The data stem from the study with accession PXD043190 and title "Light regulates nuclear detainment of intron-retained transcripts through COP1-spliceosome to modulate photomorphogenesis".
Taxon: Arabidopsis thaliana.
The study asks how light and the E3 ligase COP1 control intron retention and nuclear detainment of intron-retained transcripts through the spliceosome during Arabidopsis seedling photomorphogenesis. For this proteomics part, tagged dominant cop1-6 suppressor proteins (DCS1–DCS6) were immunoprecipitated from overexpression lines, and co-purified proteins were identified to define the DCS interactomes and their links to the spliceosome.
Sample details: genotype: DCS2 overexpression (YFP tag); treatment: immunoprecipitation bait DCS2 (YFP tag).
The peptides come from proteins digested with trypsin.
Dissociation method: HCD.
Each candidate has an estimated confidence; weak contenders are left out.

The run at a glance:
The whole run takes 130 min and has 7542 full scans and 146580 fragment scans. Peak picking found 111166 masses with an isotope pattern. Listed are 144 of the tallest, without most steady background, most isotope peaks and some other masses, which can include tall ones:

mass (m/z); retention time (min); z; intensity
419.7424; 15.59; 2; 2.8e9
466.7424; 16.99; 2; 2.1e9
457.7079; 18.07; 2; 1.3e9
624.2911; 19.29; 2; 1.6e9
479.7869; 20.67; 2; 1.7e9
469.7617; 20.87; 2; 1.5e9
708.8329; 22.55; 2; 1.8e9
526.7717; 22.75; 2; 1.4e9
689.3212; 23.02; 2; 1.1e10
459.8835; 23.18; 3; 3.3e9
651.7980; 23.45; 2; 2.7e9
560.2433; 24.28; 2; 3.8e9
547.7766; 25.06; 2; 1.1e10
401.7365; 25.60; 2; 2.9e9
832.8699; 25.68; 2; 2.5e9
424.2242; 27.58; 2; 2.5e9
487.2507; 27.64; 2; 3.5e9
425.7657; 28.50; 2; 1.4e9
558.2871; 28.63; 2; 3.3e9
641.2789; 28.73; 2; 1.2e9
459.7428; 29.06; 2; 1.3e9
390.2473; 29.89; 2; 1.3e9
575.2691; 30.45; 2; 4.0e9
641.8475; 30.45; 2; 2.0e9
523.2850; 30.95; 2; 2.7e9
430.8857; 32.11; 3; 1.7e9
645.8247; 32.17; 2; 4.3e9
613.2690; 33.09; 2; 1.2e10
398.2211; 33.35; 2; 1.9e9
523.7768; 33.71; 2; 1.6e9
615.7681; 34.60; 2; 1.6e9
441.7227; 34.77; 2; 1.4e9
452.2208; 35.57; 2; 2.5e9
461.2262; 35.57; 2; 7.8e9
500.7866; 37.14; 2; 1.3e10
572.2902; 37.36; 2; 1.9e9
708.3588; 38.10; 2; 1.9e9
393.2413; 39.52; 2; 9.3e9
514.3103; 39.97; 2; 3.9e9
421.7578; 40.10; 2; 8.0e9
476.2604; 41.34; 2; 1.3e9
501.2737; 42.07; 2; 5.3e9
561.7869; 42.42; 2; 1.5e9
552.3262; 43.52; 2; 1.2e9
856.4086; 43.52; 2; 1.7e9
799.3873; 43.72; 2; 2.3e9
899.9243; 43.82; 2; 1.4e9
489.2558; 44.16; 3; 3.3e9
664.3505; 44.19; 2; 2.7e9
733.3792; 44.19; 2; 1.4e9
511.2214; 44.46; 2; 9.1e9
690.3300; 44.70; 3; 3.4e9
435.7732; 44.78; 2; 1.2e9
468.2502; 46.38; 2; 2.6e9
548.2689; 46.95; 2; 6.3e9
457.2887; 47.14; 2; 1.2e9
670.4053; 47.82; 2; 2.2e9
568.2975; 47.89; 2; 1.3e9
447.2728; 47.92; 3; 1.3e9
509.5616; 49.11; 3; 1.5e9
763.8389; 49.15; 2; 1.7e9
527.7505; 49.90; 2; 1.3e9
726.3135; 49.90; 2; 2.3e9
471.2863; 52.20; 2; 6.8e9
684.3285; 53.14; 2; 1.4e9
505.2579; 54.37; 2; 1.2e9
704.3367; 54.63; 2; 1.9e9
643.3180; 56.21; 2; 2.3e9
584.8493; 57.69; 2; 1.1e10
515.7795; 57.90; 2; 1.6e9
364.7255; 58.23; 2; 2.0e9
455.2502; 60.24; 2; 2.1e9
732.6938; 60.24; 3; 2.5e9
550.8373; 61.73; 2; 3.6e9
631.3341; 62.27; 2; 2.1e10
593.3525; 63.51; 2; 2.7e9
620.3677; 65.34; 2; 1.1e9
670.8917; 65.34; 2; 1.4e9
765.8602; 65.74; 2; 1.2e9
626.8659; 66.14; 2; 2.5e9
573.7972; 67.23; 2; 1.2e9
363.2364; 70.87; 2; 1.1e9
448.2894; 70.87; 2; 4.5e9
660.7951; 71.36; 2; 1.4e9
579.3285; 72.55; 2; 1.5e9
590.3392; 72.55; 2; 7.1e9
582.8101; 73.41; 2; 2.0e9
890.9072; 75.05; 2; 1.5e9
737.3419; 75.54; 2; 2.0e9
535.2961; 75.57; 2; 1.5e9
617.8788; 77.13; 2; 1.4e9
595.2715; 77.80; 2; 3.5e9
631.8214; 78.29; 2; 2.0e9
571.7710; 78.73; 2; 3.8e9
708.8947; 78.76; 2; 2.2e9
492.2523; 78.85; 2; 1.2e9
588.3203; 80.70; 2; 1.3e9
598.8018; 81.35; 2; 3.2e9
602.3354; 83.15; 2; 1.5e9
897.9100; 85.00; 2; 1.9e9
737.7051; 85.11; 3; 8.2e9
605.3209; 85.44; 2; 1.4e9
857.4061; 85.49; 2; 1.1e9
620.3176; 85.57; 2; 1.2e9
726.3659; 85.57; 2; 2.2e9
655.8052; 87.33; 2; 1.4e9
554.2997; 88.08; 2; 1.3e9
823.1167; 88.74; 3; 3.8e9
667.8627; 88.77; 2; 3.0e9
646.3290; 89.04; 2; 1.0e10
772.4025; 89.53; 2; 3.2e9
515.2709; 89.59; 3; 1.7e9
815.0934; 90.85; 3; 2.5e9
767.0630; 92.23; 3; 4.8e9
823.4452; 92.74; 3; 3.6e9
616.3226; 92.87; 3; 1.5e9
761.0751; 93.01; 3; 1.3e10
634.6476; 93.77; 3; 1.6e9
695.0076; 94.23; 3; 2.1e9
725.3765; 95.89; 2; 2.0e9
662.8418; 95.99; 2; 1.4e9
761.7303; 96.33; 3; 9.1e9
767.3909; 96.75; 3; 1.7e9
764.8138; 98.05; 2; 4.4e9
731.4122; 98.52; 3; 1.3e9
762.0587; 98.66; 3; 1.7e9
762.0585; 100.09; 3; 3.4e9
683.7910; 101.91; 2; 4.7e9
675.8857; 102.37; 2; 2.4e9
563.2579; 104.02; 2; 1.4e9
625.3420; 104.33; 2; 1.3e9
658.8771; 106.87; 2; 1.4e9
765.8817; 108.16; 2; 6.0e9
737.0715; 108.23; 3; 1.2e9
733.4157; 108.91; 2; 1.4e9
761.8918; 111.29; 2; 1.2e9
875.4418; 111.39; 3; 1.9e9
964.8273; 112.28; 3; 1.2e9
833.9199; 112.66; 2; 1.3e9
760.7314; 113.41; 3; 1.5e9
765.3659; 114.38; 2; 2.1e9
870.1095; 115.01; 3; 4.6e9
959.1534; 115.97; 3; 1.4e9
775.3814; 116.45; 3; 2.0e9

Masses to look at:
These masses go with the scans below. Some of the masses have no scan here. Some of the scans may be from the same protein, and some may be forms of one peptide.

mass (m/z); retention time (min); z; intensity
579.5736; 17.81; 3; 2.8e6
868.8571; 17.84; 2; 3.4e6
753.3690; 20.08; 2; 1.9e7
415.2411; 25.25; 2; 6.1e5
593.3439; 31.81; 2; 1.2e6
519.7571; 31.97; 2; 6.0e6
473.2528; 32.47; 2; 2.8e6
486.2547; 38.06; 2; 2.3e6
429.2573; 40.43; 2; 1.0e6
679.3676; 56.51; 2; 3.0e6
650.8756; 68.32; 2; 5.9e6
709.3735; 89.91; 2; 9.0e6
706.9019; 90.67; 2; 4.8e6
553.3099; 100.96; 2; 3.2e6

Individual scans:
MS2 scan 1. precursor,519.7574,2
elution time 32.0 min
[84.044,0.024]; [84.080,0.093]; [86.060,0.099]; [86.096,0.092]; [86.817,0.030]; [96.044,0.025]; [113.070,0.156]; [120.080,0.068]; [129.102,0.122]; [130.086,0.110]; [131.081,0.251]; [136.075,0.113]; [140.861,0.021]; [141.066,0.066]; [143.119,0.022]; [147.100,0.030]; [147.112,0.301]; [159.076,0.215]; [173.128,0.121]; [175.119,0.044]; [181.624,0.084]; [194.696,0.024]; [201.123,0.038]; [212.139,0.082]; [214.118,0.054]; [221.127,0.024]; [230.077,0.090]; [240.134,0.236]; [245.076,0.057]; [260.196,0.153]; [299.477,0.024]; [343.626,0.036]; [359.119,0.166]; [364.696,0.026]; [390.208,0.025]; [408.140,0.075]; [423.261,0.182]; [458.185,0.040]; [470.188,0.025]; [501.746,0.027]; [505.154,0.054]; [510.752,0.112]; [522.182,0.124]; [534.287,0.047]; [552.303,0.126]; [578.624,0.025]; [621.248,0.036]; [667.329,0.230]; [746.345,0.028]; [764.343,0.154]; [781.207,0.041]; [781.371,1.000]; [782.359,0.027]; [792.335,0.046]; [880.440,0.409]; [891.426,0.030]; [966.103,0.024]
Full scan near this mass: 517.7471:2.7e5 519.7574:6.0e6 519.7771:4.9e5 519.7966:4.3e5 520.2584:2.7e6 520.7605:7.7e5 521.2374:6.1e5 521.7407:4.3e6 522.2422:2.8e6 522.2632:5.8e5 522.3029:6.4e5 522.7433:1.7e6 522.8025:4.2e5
Matches:
  GTVNDEYLK - 0.99
Source protein: Protein CELLULOSE SYNTHASE INTERACTIVE 1 (CSI1, F4IIM1)
Peak identities:
[84.044,0.024] immonium E-H2O; [84.080,0.093] immonium K-NH3; [86.060,0.099] none; [86.096,0.092] immonium L/I; [86.817,0.030] none; [96.044,0.025] none; [113.070,0.156] none; [120.080,0.068] none; [129.102,0.122] y1-H2O; [130.086,0.110] y1-NH3; [131.081,0.251] a2; [136.075,0.113] immonium Y; [140.861,0.021] none; [141.066,0.066] b2-H2O; [143.119,0.022] none; [147.100,0.030] none; [147.112,0.301] y1; [159.076,0.215] b2; [173.128,0.121] int TV-CO; [175.119,0.044] none; [181.624,0.084] none; [194.696,0.024] none; [201.123,0.038] int TV; [212.139,0.082] none; [214.118,0.054] int VN; [221.127,0.024] none; [230.077,0.090] int ND; [240.134,0.236] b3-H2O; [245.076,0.057] int DE; [260.196,0.153] y2; [299.477,0.024] none; [343.626,0.036] none; [359.119,0.166] int NDE; [364.696,0.026] none; [390.208,0.025] none; [408.140,0.075] int DEY; [423.261,0.182] y3; [458.185,0.040] int VNDE; [470.188,0.025] b5-NH3; [501.746,0.027] none; [505.154,0.054] none; [510.752,0.112] prec-H2O++; [522.182,0.124] int NDEY; [534.287,0.047] y4-H2O; [552.303,0.126] y4; [578.624,0.025] none; [621.248,0.036] none; [667.329,0.230] y5; [746.345,0.028] none; [764.343,0.154] y6-NH3; [781.207,0.041] none; [781.371,1.000] y6; [782.359,0.027] none; [792.335,0.046] none; [880.440,0.409] y7; [891.426,0.030] none; [966.103,0.024] none

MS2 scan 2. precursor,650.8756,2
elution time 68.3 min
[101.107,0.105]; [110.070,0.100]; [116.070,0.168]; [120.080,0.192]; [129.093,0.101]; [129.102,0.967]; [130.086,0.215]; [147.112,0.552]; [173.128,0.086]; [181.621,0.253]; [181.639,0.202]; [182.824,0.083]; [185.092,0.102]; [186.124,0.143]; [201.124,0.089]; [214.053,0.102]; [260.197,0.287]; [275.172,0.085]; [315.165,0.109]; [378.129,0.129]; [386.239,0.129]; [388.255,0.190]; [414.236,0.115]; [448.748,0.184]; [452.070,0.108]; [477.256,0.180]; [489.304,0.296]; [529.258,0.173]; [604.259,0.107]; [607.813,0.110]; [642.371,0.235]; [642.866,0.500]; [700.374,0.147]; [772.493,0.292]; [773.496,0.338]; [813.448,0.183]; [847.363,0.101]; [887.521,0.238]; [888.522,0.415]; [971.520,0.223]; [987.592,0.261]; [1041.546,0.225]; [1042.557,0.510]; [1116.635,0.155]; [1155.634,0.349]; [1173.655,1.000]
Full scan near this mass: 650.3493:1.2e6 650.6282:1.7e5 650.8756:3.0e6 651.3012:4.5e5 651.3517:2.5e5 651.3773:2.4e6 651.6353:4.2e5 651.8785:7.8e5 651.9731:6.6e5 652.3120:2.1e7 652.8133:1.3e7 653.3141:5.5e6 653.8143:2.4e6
Matches:
  KGEVDGLLTGALK - 0.99
Source protein: Protein CELLULOSE SYNTHASE INTERACTIVE 1 (CSI1, F4IIM1)
Peak identities:
[101.107,0.105] a1; [110.070,0.100] none; [116.070,0.168] none; [120.080,0.192] none; [129.093,0.101] none; [129.102,0.967] y1-H2O; [130.086,0.215] y1-NH3; [147.112,0.552] y1; [173.128,0.086] none; [181.621,0.253] none; [181.639,0.202] none; [182.824,0.083] none; [185.092,0.102] none; [186.124,0.143] b2; [201.124,0.089] none; [214.053,0.102] none; [260.197,0.287] y2; [275.172,0.085] none; [315.165,0.109] b3; [378.129,0.129] none; [386.239,0.129] a4; [388.255,0.190] y4; [414.236,0.115] b4; [448.748,0.184] none; [452.070,0.108] none; [477.256,0.180] b10-NH3++; [489.304,0.296] y5; [529.258,0.173] b5; [604.259,0.107] none; [607.813,0.110] none; [642.371,0.235] prec-NH3++; [642.866,0.500] none; [700.374,0.147] none; [772.493,0.292] y8; [773.496,0.338] none; [813.448,0.183] none; [847.363,0.101] none; [887.521,0.238] y9; [888.522,0.415] none; [971.520,0.223] none; [987.592,0.261] none; [1041.546,0.225] b11; [1042.557,0.510] none; [1116.635,0.155] none; [1155.634,0.349] y12-NH3; [1173.655,1.000] none

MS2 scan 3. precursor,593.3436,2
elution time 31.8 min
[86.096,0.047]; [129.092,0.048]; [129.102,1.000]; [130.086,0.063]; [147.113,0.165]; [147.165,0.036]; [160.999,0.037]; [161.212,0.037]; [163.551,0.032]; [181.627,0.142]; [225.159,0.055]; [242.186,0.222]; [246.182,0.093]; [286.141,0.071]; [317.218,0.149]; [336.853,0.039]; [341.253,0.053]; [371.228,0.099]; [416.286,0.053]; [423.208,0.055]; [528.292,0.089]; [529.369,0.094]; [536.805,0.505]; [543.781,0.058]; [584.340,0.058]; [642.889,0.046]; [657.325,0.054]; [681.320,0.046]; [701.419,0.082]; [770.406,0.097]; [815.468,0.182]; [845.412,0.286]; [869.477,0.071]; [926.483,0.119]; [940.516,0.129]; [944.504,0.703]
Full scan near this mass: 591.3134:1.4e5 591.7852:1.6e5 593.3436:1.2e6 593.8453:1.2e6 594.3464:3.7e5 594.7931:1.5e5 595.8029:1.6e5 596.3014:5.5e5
Matches:
  LKENGDLVAVK - 0.99
Source protein: Protein kinase domain-containing protein (At3g24190, A0A384KHA5)
Peak identities:
[86.096,0.047] immonium L/I; [129.092,0.048] none; [129.102,1.000] y1-H2O; [130.086,0.063] y1-NH3; [147.113,0.165] y1; [147.165,0.036] none; [160.999,0.037] none; [161.212,0.037] none; [163.551,0.032] none; [181.627,0.142] none; [225.159,0.055] b2-NH3; [242.186,0.222] b2; [246.182,0.093] y2; [286.141,0.071] int GDL; [317.218,0.149] y3; [336.853,0.039] none; [341.253,0.053] none; [371.228,0.099] b3; [416.286,0.053] y4; [423.208,0.055] none; [528.292,0.089] y10-NH3++; [529.369,0.094] y5; [536.805,0.505] y10++; [543.781,0.058] none; [584.340,0.058] prec-H2O++; [642.889,0.046] none; [657.325,0.054] b6; [681.320,0.046] none; [701.419,0.082] y7; [770.406,0.097] b7; [815.468,0.182] y8; [845.412,0.286] none; [869.477,0.071] b8; [926.483,0.119] y9-H2O; [940.516,0.129] b9; [944.504,0.703] y9

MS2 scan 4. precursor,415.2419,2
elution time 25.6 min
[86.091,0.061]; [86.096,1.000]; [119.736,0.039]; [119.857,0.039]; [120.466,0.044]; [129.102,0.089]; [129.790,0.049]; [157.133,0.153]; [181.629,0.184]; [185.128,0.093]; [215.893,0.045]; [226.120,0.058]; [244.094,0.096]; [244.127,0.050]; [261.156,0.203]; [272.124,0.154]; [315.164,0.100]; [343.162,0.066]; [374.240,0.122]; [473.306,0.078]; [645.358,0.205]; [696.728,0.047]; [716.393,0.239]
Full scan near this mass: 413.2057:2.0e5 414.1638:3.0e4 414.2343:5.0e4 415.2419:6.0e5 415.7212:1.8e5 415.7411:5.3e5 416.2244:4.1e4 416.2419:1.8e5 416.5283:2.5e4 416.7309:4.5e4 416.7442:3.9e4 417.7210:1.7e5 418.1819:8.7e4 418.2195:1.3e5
Matches:
  IAGDVINK - 0.90
Source protein: Protein kinase domain-containing protein (At3g24190, A0A384KHA5)
Peak identities:
[86.091,0.061] none; [86.096,1.000] immonium L/I; [119.736,0.039] none; [119.857,0.039] none; [120.466,0.044] none; [129.102,0.089] y1-H2O; [129.790,0.049] none; [157.133,0.153] a2; [181.629,0.184] none; [185.128,0.093] b2; [215.893,0.045] none; [226.120,0.058] none; [244.094,0.096] int AGD; [244.127,0.050] y2-NH3; [261.156,0.203] y2; [272.124,0.154] int GDV; [315.164,0.100] none; [343.162,0.066] int AGDV; [374.240,0.122] y3; [473.306,0.078] y4; [645.358,0.205] y6; [696.728,0.047] none; [716.393,0.239] y7

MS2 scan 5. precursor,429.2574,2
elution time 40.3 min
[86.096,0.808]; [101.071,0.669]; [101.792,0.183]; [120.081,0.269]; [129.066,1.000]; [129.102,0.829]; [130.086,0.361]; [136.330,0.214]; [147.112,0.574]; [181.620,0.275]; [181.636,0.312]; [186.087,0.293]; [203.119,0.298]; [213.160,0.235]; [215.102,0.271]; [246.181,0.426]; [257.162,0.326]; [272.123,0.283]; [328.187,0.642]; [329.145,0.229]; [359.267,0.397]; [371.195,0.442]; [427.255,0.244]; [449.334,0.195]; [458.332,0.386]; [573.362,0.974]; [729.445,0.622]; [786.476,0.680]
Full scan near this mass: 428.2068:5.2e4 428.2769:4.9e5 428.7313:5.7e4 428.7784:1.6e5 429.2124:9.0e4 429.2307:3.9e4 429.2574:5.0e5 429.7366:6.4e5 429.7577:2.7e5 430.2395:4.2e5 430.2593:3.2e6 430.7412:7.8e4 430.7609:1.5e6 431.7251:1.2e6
Matches:
  AGGVDVLVK - 0.99
Source protein: Protein CELLULOSE SYNTHASE INTERACTIVE 1 (CSI1, F4IIM1)
Peak identities:
[86.096,0.808] immonium L/I; [101.071,0.669] a2; [101.792,0.183] none; [120.081,0.269] none; [129.066,1.000] b2; [129.102,0.829] y1-H2O; [130.086,0.361] y1-NH3; [136.330,0.214] none; [147.112,0.574] y1; [181.620,0.275] none; [181.636,0.312] none; [186.087,0.293] b3; [203.119,0.298] none; [213.160,0.235] int VL; [215.102,0.271] int VD; [246.181,0.426] y2; [257.162,0.326] none; [272.123,0.283] int GVD; [328.187,0.642] int DVL; [329.145,0.229] int GGVD; [359.267,0.397] y3; [371.195,0.442] int GVDV; [427.255,0.244] int VDVL; [449.334,0.195] none; [458.332,0.386] y4; [573.362,0.974] y5; [729.445,0.622] y7; [786.476,0.680] y8

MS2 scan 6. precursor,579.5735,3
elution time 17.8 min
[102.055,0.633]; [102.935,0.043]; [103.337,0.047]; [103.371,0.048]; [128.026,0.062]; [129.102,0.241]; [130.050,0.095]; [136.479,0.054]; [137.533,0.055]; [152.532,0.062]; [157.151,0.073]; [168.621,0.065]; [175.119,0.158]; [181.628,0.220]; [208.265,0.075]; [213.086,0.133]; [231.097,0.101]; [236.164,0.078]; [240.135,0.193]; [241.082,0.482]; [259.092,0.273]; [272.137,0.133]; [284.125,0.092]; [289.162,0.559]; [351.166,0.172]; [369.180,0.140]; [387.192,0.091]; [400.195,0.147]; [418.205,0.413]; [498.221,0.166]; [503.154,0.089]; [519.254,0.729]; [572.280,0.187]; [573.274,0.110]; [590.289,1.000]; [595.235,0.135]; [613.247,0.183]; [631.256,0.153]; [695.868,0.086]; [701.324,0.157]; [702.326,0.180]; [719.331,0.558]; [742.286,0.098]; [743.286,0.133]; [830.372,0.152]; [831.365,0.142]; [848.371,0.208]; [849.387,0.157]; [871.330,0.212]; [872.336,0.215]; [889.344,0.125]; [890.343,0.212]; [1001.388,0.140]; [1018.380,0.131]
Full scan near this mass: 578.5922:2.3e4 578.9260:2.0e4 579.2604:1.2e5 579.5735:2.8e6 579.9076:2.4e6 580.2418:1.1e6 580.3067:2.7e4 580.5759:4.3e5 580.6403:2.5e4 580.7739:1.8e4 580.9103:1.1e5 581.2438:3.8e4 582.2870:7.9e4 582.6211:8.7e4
Matches:
  EKEEDEEEEATENR - 0.99
Source protein: Protein CELLULOSE SYNTHASE INTERACTIVE 1 (CSI1, F4IIM1)
Peak identities:
[102.055,0.633] a1; [102.935,0.043] none; [103.337,0.047] none; [103.371,0.048] none; [128.026,0.062] none; [129.102,0.241] none; [130.050,0.095] none; [136.479,0.054] none; [137.533,0.055] none; [152.532,0.062] none; [157.151,0.073] none; [168.621,0.065] none; [175.119,0.158] y1; [181.628,0.220] none; [208.265,0.075] none; [213.086,0.133] int TE-H2O; [231.097,0.101] int TE; [236.164,0.078] none; [240.135,0.193] b2-H2O; [241.082,0.482] int EE-H2O; [259.092,0.273] int EE; [272.137,0.133] y2-NH3; [284.125,0.092] none; [289.162,0.559] y2; [351.166,0.172] y6-H2O++; [369.180,0.140] b3-H2O; [387.192,0.091] b3; [400.195,0.147] y3-H2O; [418.205,0.413] y3; [498.221,0.166] b4-H2O; [503.154,0.089] none; [519.254,0.729] y4; [572.280,0.187] y5-H2O; [573.274,0.110] none; [590.289,1.000] y5; [595.235,0.135] none; [613.247,0.183] b5-H2O; [631.256,0.153] b5; [695.868,0.086] none; [701.324,0.157] y6-H2O; [702.326,0.180] none; [719.331,0.558] y6; [742.286,0.098] b6-H2O; [743.286,0.133] none; [830.372,0.152] y7-H2O; [831.365,0.142] none; [848.371,0.208] y7; [849.387,0.157] none; [871.330,0.212] b7-H2O; [872.336,0.215] b7-H2O isotope; [889.344,0.125] b7; [890.343,0.212] none; [1001.388,0.140] none; [1018.380,0.131] b8

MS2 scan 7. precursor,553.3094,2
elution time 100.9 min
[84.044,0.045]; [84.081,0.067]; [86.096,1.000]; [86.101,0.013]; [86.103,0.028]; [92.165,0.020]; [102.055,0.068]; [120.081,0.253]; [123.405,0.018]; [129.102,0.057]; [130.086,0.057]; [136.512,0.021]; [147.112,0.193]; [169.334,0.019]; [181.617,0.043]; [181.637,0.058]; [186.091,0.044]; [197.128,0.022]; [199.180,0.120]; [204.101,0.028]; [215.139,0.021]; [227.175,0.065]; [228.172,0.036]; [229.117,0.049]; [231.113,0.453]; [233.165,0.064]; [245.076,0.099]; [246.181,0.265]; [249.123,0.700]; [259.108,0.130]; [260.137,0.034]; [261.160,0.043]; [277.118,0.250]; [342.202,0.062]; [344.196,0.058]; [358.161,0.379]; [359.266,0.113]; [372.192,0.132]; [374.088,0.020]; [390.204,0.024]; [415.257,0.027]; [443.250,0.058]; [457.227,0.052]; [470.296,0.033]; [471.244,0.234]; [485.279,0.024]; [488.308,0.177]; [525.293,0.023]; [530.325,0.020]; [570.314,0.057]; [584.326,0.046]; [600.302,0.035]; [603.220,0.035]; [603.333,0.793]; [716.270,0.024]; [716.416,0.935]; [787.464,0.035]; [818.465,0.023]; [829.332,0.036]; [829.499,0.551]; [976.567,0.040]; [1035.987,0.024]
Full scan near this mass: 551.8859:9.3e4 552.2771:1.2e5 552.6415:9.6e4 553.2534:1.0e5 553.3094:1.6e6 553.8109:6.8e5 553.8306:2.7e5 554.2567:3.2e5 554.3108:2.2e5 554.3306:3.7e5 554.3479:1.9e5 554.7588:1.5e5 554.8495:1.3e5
Matches:
  EFLLDEIVK - 0.99
Source protein: Protein kinase domain-containing protein (At3g24190, A0A384KHA5)
Peak identities:
[84.044,0.045] immonium E-H2O; [84.081,0.067] immonium K-NH3; [86.096,1.000] immonium L/I; [86.101,0.013] none; [86.103,0.028] none; [92.165,0.020] none; [102.055,0.068] a1; [120.081,0.253] immonium F; [123.405,0.018] none; [129.102,0.057] y1-H2O; [130.086,0.057] y1-NH3; [136.512,0.021] none; [147.112,0.193] y1; [169.334,0.019] none; [181.617,0.043] none; [181.637,0.058] none; [186.091,0.044] none; [197.128,0.022] none; [199.180,0.120] int LL-CO; [204.101,0.028] none; [215.139,0.021] none; [227.175,0.065] int LL; [228.172,0.036] y2-H2O; [229.117,0.049] int LD; [231.113,0.453] none; [233.165,0.064] int FL-CO; [245.076,0.099] int DE; [246.181,0.265] y2; [249.123,0.700] a2; [259.108,0.130] b2-H2O; [260.137,0.034] none; [261.160,0.043] int FL; [277.118,0.250] b2; [342.202,0.062] int LLD; [344.196,0.058] none; [358.161,0.379] int LDE; [359.266,0.113] y3; [372.192,0.132] b3-H2O; [374.088,0.020] none; [390.204,0.024] b3; [415.257,0.027] y7++; [443.250,0.058] none; [457.227,0.052] int DEIV; [470.296,0.033] y4-H2O; [471.244,0.234] int LLDE; [485.279,0.024] b4-H2O; [488.308,0.177] y4; [525.293,0.023] none; [530.325,0.020] none; [570.314,0.057] none; [584.326,0.046] none; [600.302,0.035] b5-H2O; [603.220,0.035] none; [603.333,0.793] y5; [716.270,0.024] none; [716.416,0.935] y6; [787.464,0.035] none; [818.465,0.023] none; [829.332,0.036] none; [829.499,0.551] y7; [976.567,0.040] y8; [1035.987,0.024] none

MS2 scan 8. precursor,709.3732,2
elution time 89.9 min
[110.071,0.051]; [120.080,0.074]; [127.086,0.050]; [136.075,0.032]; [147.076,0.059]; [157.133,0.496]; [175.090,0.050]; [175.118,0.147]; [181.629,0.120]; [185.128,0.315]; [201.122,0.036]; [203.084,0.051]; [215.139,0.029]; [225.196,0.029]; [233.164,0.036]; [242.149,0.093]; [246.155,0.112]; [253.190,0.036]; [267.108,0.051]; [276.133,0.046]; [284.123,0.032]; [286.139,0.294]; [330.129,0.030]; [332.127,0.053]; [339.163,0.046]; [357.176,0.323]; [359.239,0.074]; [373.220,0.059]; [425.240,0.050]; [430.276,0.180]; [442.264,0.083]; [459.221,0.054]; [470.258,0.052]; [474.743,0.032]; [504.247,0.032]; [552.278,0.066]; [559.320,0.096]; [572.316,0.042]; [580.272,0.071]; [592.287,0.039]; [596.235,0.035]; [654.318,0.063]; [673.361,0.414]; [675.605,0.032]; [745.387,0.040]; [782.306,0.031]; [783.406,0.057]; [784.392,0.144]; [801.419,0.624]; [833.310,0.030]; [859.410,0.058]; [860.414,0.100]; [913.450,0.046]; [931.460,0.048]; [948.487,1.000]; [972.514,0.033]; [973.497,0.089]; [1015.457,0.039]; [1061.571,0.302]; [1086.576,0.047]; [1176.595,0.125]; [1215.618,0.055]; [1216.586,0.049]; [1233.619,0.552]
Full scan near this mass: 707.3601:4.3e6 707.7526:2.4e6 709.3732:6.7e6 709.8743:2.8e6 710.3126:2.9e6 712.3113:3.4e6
Matches:
  ALGDLFQNEALAR - 0.99
Source protein: Protein CELLULOSE SYNTHASE INTERACTIVE 1 (CSI1, F4IIM1)
Peak identities:
[110.071,0.051] none; [120.080,0.074] immonium F; [127.086,0.050] none; [136.075,0.032] none; [147.076,0.059] none; [157.133,0.496] a2; [175.090,0.050] none; [175.118,0.147] y1; [181.629,0.120] none; [185.128,0.315] b2; [201.122,0.036] none; [203.084,0.051] none; [215.139,0.029] none; [225.196,0.029] none; [233.164,0.036] none; [242.149,0.093] b3; [246.155,0.112] y2; [253.190,0.036] none; [267.108,0.051] none; [276.133,0.046] int FQ; [284.123,0.032] none; [286.139,0.294] int LGD; [330.129,0.030] none; [332.127,0.053] none; [339.163,0.046] b4-H2O; [357.176,0.323] b4; [359.239,0.074] y3; [373.220,0.059] none; [425.240,0.050] none; [430.276,0.180] y4; [442.264,0.083] a5; [459.221,0.054] none; [470.258,0.052] b5; [474.743,0.032] y8++; [504.247,0.032] int DLFQ; [552.278,0.066] none; [559.320,0.096] y5; [572.316,0.042] none; [580.272,0.071] none; [592.287,0.039] none; [596.235,0.035] none; [654.318,0.063] none; [673.361,0.414] y6; [675.605,0.032] none; [745.387,0.040] b7; [782.306,0.031] none; [783.406,0.057] y7-H2O; [784.392,0.144] y7-NH3; [801.419,0.624] y7; [833.310,0.030] none; [859.410,0.058] none; [860.414,0.100] none; [913.450,0.046] none; [931.460,0.048] y8-NH3; [948.487,1.000] y8; [972.514,0.033] none; [973.497,0.089] none; [1015.457,0.039] none; [1061.571,0.302] y9; [1086.576,0.047] none; [1176.595,0.125] y10; [1215.618,0.055] y11-H2O; [1216.586,0.049] y11-NH3; [1233.619,0.552] y11

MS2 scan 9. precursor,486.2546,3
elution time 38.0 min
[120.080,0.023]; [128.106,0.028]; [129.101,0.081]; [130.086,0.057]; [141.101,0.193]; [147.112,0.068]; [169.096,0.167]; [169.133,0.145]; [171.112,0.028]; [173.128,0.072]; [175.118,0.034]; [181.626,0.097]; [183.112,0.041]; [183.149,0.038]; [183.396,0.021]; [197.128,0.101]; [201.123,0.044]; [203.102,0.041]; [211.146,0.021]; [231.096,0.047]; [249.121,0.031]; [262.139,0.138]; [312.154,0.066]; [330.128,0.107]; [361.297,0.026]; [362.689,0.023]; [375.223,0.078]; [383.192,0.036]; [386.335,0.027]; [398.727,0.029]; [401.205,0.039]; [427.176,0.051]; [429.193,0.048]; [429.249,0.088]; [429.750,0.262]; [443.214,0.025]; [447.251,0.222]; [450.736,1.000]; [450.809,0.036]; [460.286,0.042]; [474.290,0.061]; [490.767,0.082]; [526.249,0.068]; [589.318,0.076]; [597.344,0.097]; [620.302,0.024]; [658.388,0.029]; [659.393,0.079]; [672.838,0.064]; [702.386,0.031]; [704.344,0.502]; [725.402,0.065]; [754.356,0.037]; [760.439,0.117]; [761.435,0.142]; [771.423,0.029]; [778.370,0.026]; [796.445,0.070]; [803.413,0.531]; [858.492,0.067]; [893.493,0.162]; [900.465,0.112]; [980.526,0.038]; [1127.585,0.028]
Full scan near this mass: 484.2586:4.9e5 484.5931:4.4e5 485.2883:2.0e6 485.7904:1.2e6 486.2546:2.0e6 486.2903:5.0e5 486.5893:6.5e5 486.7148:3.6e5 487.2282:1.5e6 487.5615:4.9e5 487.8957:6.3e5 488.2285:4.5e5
Matches:
  VTEFSPAQHSVVR - 0.99
Source protein: Protein CELLULOSE SYNTHASE INTERACTIVE 1 (CSI1, F4IIM1)
Peak identities:
[120.080,0.023] immonium F; [128.106,0.028] none; [129.101,0.081] none; [130.086,0.057] none; [141.101,0.193] none; [147.112,0.068] none; [169.096,0.167] none; [169.133,0.145] none; [171.112,0.028] none; [173.128,0.072] a2; [175.118,0.034] y1; [181.626,0.097] none; [183.112,0.041] b2-H2O; [183.149,0.038] none; [183.396,0.021] none; [197.128,0.101] none; [201.123,0.044] b2; [203.102,0.041] none; [211.146,0.021] none; [231.096,0.047] none; [249.121,0.031] none; [262.139,0.138] none; [312.154,0.066] b3-H2O; [330.128,0.107] none; [361.297,0.026] none; [362.689,0.023] none; [375.223,0.078] none; [383.192,0.036] none; [386.335,0.027] none; [398.727,0.029] y7++; [401.205,0.039] none; [427.176,0.051] none; [429.193,0.048] none; [429.249,0.088] none; [429.750,0.262] none; [443.214,0.025] none; [447.251,0.222] y8++; [450.736,1.000] none; [450.809,0.036] none; [460.286,0.042] y4; [474.290,0.061] none; [490.767,0.082] y9++; [526.249,0.068] none; [589.318,0.076] none; [597.344,0.097] y5; [620.302,0.024] y11-NH3++; [658.388,0.029] none; [659.393,0.079] none; [672.838,0.064] none; [702.386,0.031] none; [704.344,0.502] none; [725.402,0.065] y6; [754.356,0.037] none; [760.439,0.117] none; [761.435,0.142] none; [771.423,0.029] none; [778.370,0.026] none; [796.445,0.070] y7; [803.413,0.531] none; [858.492,0.067] none; [893.493,0.162] y8; [900.465,0.112] none; [980.526,0.038] y9; [1127.585,0.028] y10

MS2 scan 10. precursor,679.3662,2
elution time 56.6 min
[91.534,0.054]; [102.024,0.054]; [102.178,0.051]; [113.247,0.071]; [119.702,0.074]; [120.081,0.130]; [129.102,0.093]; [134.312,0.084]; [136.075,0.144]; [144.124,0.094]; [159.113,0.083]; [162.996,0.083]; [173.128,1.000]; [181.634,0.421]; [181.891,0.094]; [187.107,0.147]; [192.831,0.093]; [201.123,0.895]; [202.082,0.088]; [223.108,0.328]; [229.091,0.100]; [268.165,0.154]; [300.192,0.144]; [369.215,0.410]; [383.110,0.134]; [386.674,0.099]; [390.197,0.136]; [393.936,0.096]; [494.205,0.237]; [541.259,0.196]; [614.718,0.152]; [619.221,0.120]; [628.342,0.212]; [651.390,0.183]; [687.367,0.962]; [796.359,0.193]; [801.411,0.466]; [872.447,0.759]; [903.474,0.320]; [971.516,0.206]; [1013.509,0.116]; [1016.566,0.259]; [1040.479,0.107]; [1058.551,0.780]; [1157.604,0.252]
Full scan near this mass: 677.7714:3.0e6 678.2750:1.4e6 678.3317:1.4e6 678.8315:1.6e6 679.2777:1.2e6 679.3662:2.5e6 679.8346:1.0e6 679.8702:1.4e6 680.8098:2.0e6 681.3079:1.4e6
Matches:
  SIVSVANPSLQDK - 0.99
Source protein: Protein CELLULOSE SYNTHASE INTERACTIVE 1 (CSI1, F4IIM1)
Peak identities:
[91.534,0.054] none; [102.024,0.054] none; [102.178,0.051] none; [113.247,0.071] none; [119.702,0.074] none; [120.081,0.130] none; [129.102,0.093] y1-H2O; [134.312,0.084] none; [136.075,0.144] none; [144.124,0.094] none; [159.113,0.083] int VS-CO; [162.996,0.083] none; [173.128,1.000] a2; [181.634,0.421] none; [181.891,0.094] none; [187.107,0.147] int VS; [192.831,0.093] none; [201.123,0.895] b2; [202.082,0.088] none; [223.108,0.328] none; [229.091,0.100] none; [268.165,0.154] none; [300.192,0.144] b3; [369.215,0.410] b4-H2O; [383.110,0.134] none; [386.674,0.099] none; [390.197,0.136] y3; [393.936,0.096] none; [494.205,0.237] none; [541.259,0.196] int PSLQD; [614.718,0.152] none; [619.221,0.120] none; [628.342,0.212] none; [651.390,0.183] none; [687.367,0.962] y6; [796.359,0.193] none; [801.411,0.466] y7; [872.447,0.759] y8; [903.474,0.320] none; [971.516,0.206] y9; [1013.509,0.116] none; [1016.566,0.259] none; [1040.479,0.107] none; [1058.551,0.780] y10; [1157.604,0.252] none

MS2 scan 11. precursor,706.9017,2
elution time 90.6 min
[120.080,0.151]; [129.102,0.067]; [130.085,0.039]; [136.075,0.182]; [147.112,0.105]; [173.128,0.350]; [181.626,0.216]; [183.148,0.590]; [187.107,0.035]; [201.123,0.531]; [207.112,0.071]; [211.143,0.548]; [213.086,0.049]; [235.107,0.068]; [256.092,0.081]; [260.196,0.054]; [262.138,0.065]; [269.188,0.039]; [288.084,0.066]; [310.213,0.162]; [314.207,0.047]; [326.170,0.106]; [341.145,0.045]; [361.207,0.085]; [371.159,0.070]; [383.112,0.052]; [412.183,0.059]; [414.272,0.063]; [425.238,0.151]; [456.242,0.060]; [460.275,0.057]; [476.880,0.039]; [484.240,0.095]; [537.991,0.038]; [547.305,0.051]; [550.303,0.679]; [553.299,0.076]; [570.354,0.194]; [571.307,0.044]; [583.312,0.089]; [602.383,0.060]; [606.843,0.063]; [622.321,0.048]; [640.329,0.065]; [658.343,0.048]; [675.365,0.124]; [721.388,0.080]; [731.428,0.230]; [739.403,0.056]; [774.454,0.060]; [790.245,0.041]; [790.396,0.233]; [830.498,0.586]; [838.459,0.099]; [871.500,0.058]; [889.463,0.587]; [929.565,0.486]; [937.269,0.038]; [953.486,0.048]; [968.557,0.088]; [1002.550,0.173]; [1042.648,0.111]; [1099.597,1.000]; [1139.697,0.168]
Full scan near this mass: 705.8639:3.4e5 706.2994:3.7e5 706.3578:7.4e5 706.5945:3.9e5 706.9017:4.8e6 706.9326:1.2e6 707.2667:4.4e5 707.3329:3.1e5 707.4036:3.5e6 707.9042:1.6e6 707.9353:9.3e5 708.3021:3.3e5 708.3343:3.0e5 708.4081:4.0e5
Matches:
  ASDPLVVEQTLLK - 0.99
Source protein: Protein CELLULOSE SYNTHASE INTERACTIVE 1 (CSI1, F4IIM1)
Peak identities:
[120.080,0.151] none; [129.102,0.067] y1-H2O; [130.085,0.039] y1-NH3; [136.075,0.182] none; [147.112,0.105] y1; [173.128,0.350] none; [181.626,0.216] none; [183.148,0.590] none; [187.107,0.035] none; [201.123,0.531] none; [207.112,0.071] none; [211.143,0.548] none; [213.086,0.049] none; [235.107,0.068] none; [256.092,0.081] b3-H2O; [260.196,0.054] y2; [262.138,0.065] none; [269.188,0.039] none; [288.084,0.066] none; [310.213,0.162] int PLV; [314.207,0.047] none; [326.170,0.106] int DPL; [341.145,0.045] none; [361.207,0.085] none; [371.159,0.070] b4; [383.112,0.052] none; [412.183,0.059] none; [414.272,0.063] none; [425.238,0.151] int DPLV; [456.242,0.060] a5; [460.275,0.057] none; [476.880,0.039] none; [484.240,0.095] b5; [537.991,0.038] none; [547.305,0.051] none; [550.303,0.679] none; [553.299,0.076] none; [570.354,0.194] y10++; [571.307,0.044] none; [583.312,0.089] b6; [602.383,0.060] y5; [606.843,0.063] none; [622.321,0.048] none; [640.329,0.065] none; [658.343,0.048] none; [675.365,0.124] none; [721.388,0.080] none; [731.428,0.230] y6; [739.403,0.056] none; [774.454,0.060] none; [790.245,0.041] none; [790.396,0.233] none; [830.498,0.586] y7; [838.459,0.099] none; [871.500,0.058] none; [889.463,0.587] none; [929.565,0.486] y8; [937.269,0.038] none; [953.486,0.048] none; [968.557,0.088] none; [1002.550,0.173] none; [1042.648,0.111] y9; [1099.597,1.000] none; [1139.697,0.168] y10

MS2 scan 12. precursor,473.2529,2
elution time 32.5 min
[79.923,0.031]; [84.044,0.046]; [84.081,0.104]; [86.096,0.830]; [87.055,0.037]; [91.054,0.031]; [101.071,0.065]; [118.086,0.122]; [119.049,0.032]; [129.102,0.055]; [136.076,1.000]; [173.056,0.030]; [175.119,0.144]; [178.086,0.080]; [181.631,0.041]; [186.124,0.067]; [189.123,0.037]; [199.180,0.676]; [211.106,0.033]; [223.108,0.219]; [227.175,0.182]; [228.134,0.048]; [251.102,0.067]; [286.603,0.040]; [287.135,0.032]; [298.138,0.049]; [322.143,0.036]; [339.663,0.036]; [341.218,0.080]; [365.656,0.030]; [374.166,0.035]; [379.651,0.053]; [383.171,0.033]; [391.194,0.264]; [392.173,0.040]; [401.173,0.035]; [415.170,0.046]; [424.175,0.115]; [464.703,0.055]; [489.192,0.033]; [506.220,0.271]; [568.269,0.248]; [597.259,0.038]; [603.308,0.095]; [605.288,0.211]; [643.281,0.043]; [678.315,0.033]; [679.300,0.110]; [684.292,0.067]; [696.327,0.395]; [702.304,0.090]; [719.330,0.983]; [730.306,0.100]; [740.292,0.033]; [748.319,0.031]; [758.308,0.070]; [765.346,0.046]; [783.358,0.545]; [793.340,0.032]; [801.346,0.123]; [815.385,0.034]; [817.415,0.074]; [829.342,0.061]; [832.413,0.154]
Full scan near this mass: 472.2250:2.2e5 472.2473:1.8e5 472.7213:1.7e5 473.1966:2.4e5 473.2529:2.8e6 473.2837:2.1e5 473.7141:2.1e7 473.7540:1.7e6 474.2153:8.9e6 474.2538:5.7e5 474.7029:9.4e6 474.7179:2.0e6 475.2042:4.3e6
Matches:
  LLNVDSER - 0.99
Source protein: Protein CELLULOSE SYNTHASE INTERACTIVE 1 (CSI1, F4IIM1)
Peak identities:
[79.923,0.031] none; [84.044,0.046] immonium E-H2O; [84.081,0.104] none; [86.096,0.830] immonium L/I; [87.055,0.037] immonium N; [91.054,0.031] none; [101.071,0.065] none; [118.086,0.122] none; [119.049,0.032] none; [129.102,0.055] none; [136.076,1.000] none; [173.056,0.030] none; [175.119,0.144] y1; [178.086,0.080] none; [181.631,0.041] none; [186.124,0.067] none; [189.123,0.037] none; [199.180,0.676] a2; [211.106,0.033] none; [223.108,0.219] none; [227.175,0.182] b2; [228.134,0.048] int LN; [251.102,0.067] none; [286.603,0.040] none; [287.135,0.032] y2-NH3; [298.138,0.049] none; [322.143,0.036] none; [339.663,0.036] none; [341.218,0.080] b3; [365.656,0.030] none; [374.166,0.035] y3-NH3; [379.651,0.053] none; [383.171,0.033] none; [391.194,0.264] y3; [392.173,0.040] none; [401.173,0.035] none; [415.170,0.046] none; [424.175,0.115] none; [464.703,0.055] none; [489.192,0.033] y4-NH3; [506.220,0.271] y4; [568.269,0.248] none; [597.259,0.038] none; [603.308,0.095] none; [605.288,0.211] y5; [643.281,0.043] none; [678.315,0.033] none; [679.300,0.110] none; [684.292,0.067] none; [696.327,0.395] none; [702.304,0.090] y6-NH3; [719.330,0.983] y6; [730.306,0.100] none; [740.292,0.033] none; [748.319,0.031] none; [758.308,0.070] none; [765.346,0.046] none; [783.358,0.545] none; [793.340,0.032] none; [801.346,0.123] none; [815.385,0.034] y7-NH3; [817.415,0.074] none; [829.342,0.061] none; [832.413,0.154] y7

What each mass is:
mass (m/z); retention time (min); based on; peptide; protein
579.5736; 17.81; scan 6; EKEEDEEEEATENR; CSI1
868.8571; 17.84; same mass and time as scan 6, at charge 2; EKEEDEEEEATENR; CSI1
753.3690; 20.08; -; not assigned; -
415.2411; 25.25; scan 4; IAGDVINK; Protein kinase domain-containing protein (A0A384KHA5)
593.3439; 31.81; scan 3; LKENGDLVAVK; Protein kinase domain-containing protein (A0A384KHA5)
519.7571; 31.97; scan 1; GTVNDEYLK; CSI1
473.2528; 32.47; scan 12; LLNVDSER; CSI1
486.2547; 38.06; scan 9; VTEFSPAQHSVVR; CSI1
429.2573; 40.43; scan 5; AGGVDVLVK; CSI1
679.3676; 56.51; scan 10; SIVSVANPSLQDK; CSI1
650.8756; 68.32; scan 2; KGEVDGLLTGALK; CSI1
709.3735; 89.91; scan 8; ALGDLFQNEALAR; CSI1
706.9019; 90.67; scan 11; ASDPLVVEQTLLK; CSI1
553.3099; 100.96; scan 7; EFLLDEIVK; Protein kinase domain-containing protein (A0A384KHA5)

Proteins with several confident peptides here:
- Scans 1, 2, 5, 6, 8, 9, 10, 11 and 12: 9 peptides of Protein CELLULOSE SYNTHASE INTERACTIVE 1 (CSI1, F4IIM1). These scans cover residues 207-219, 235-243, 404-416, 706-713, 885-897, 1001-1014, 1419-1431, 1807-1819 and 1925-1933 of its 2150 residues.
- Scans 3, 4 and 7: 3 peptides of Protein kinase domain-containing protein (At3g24190, A0A384KHA5). These scans cover residues 175-182, 280-290 and 666-674 of its 793 residues.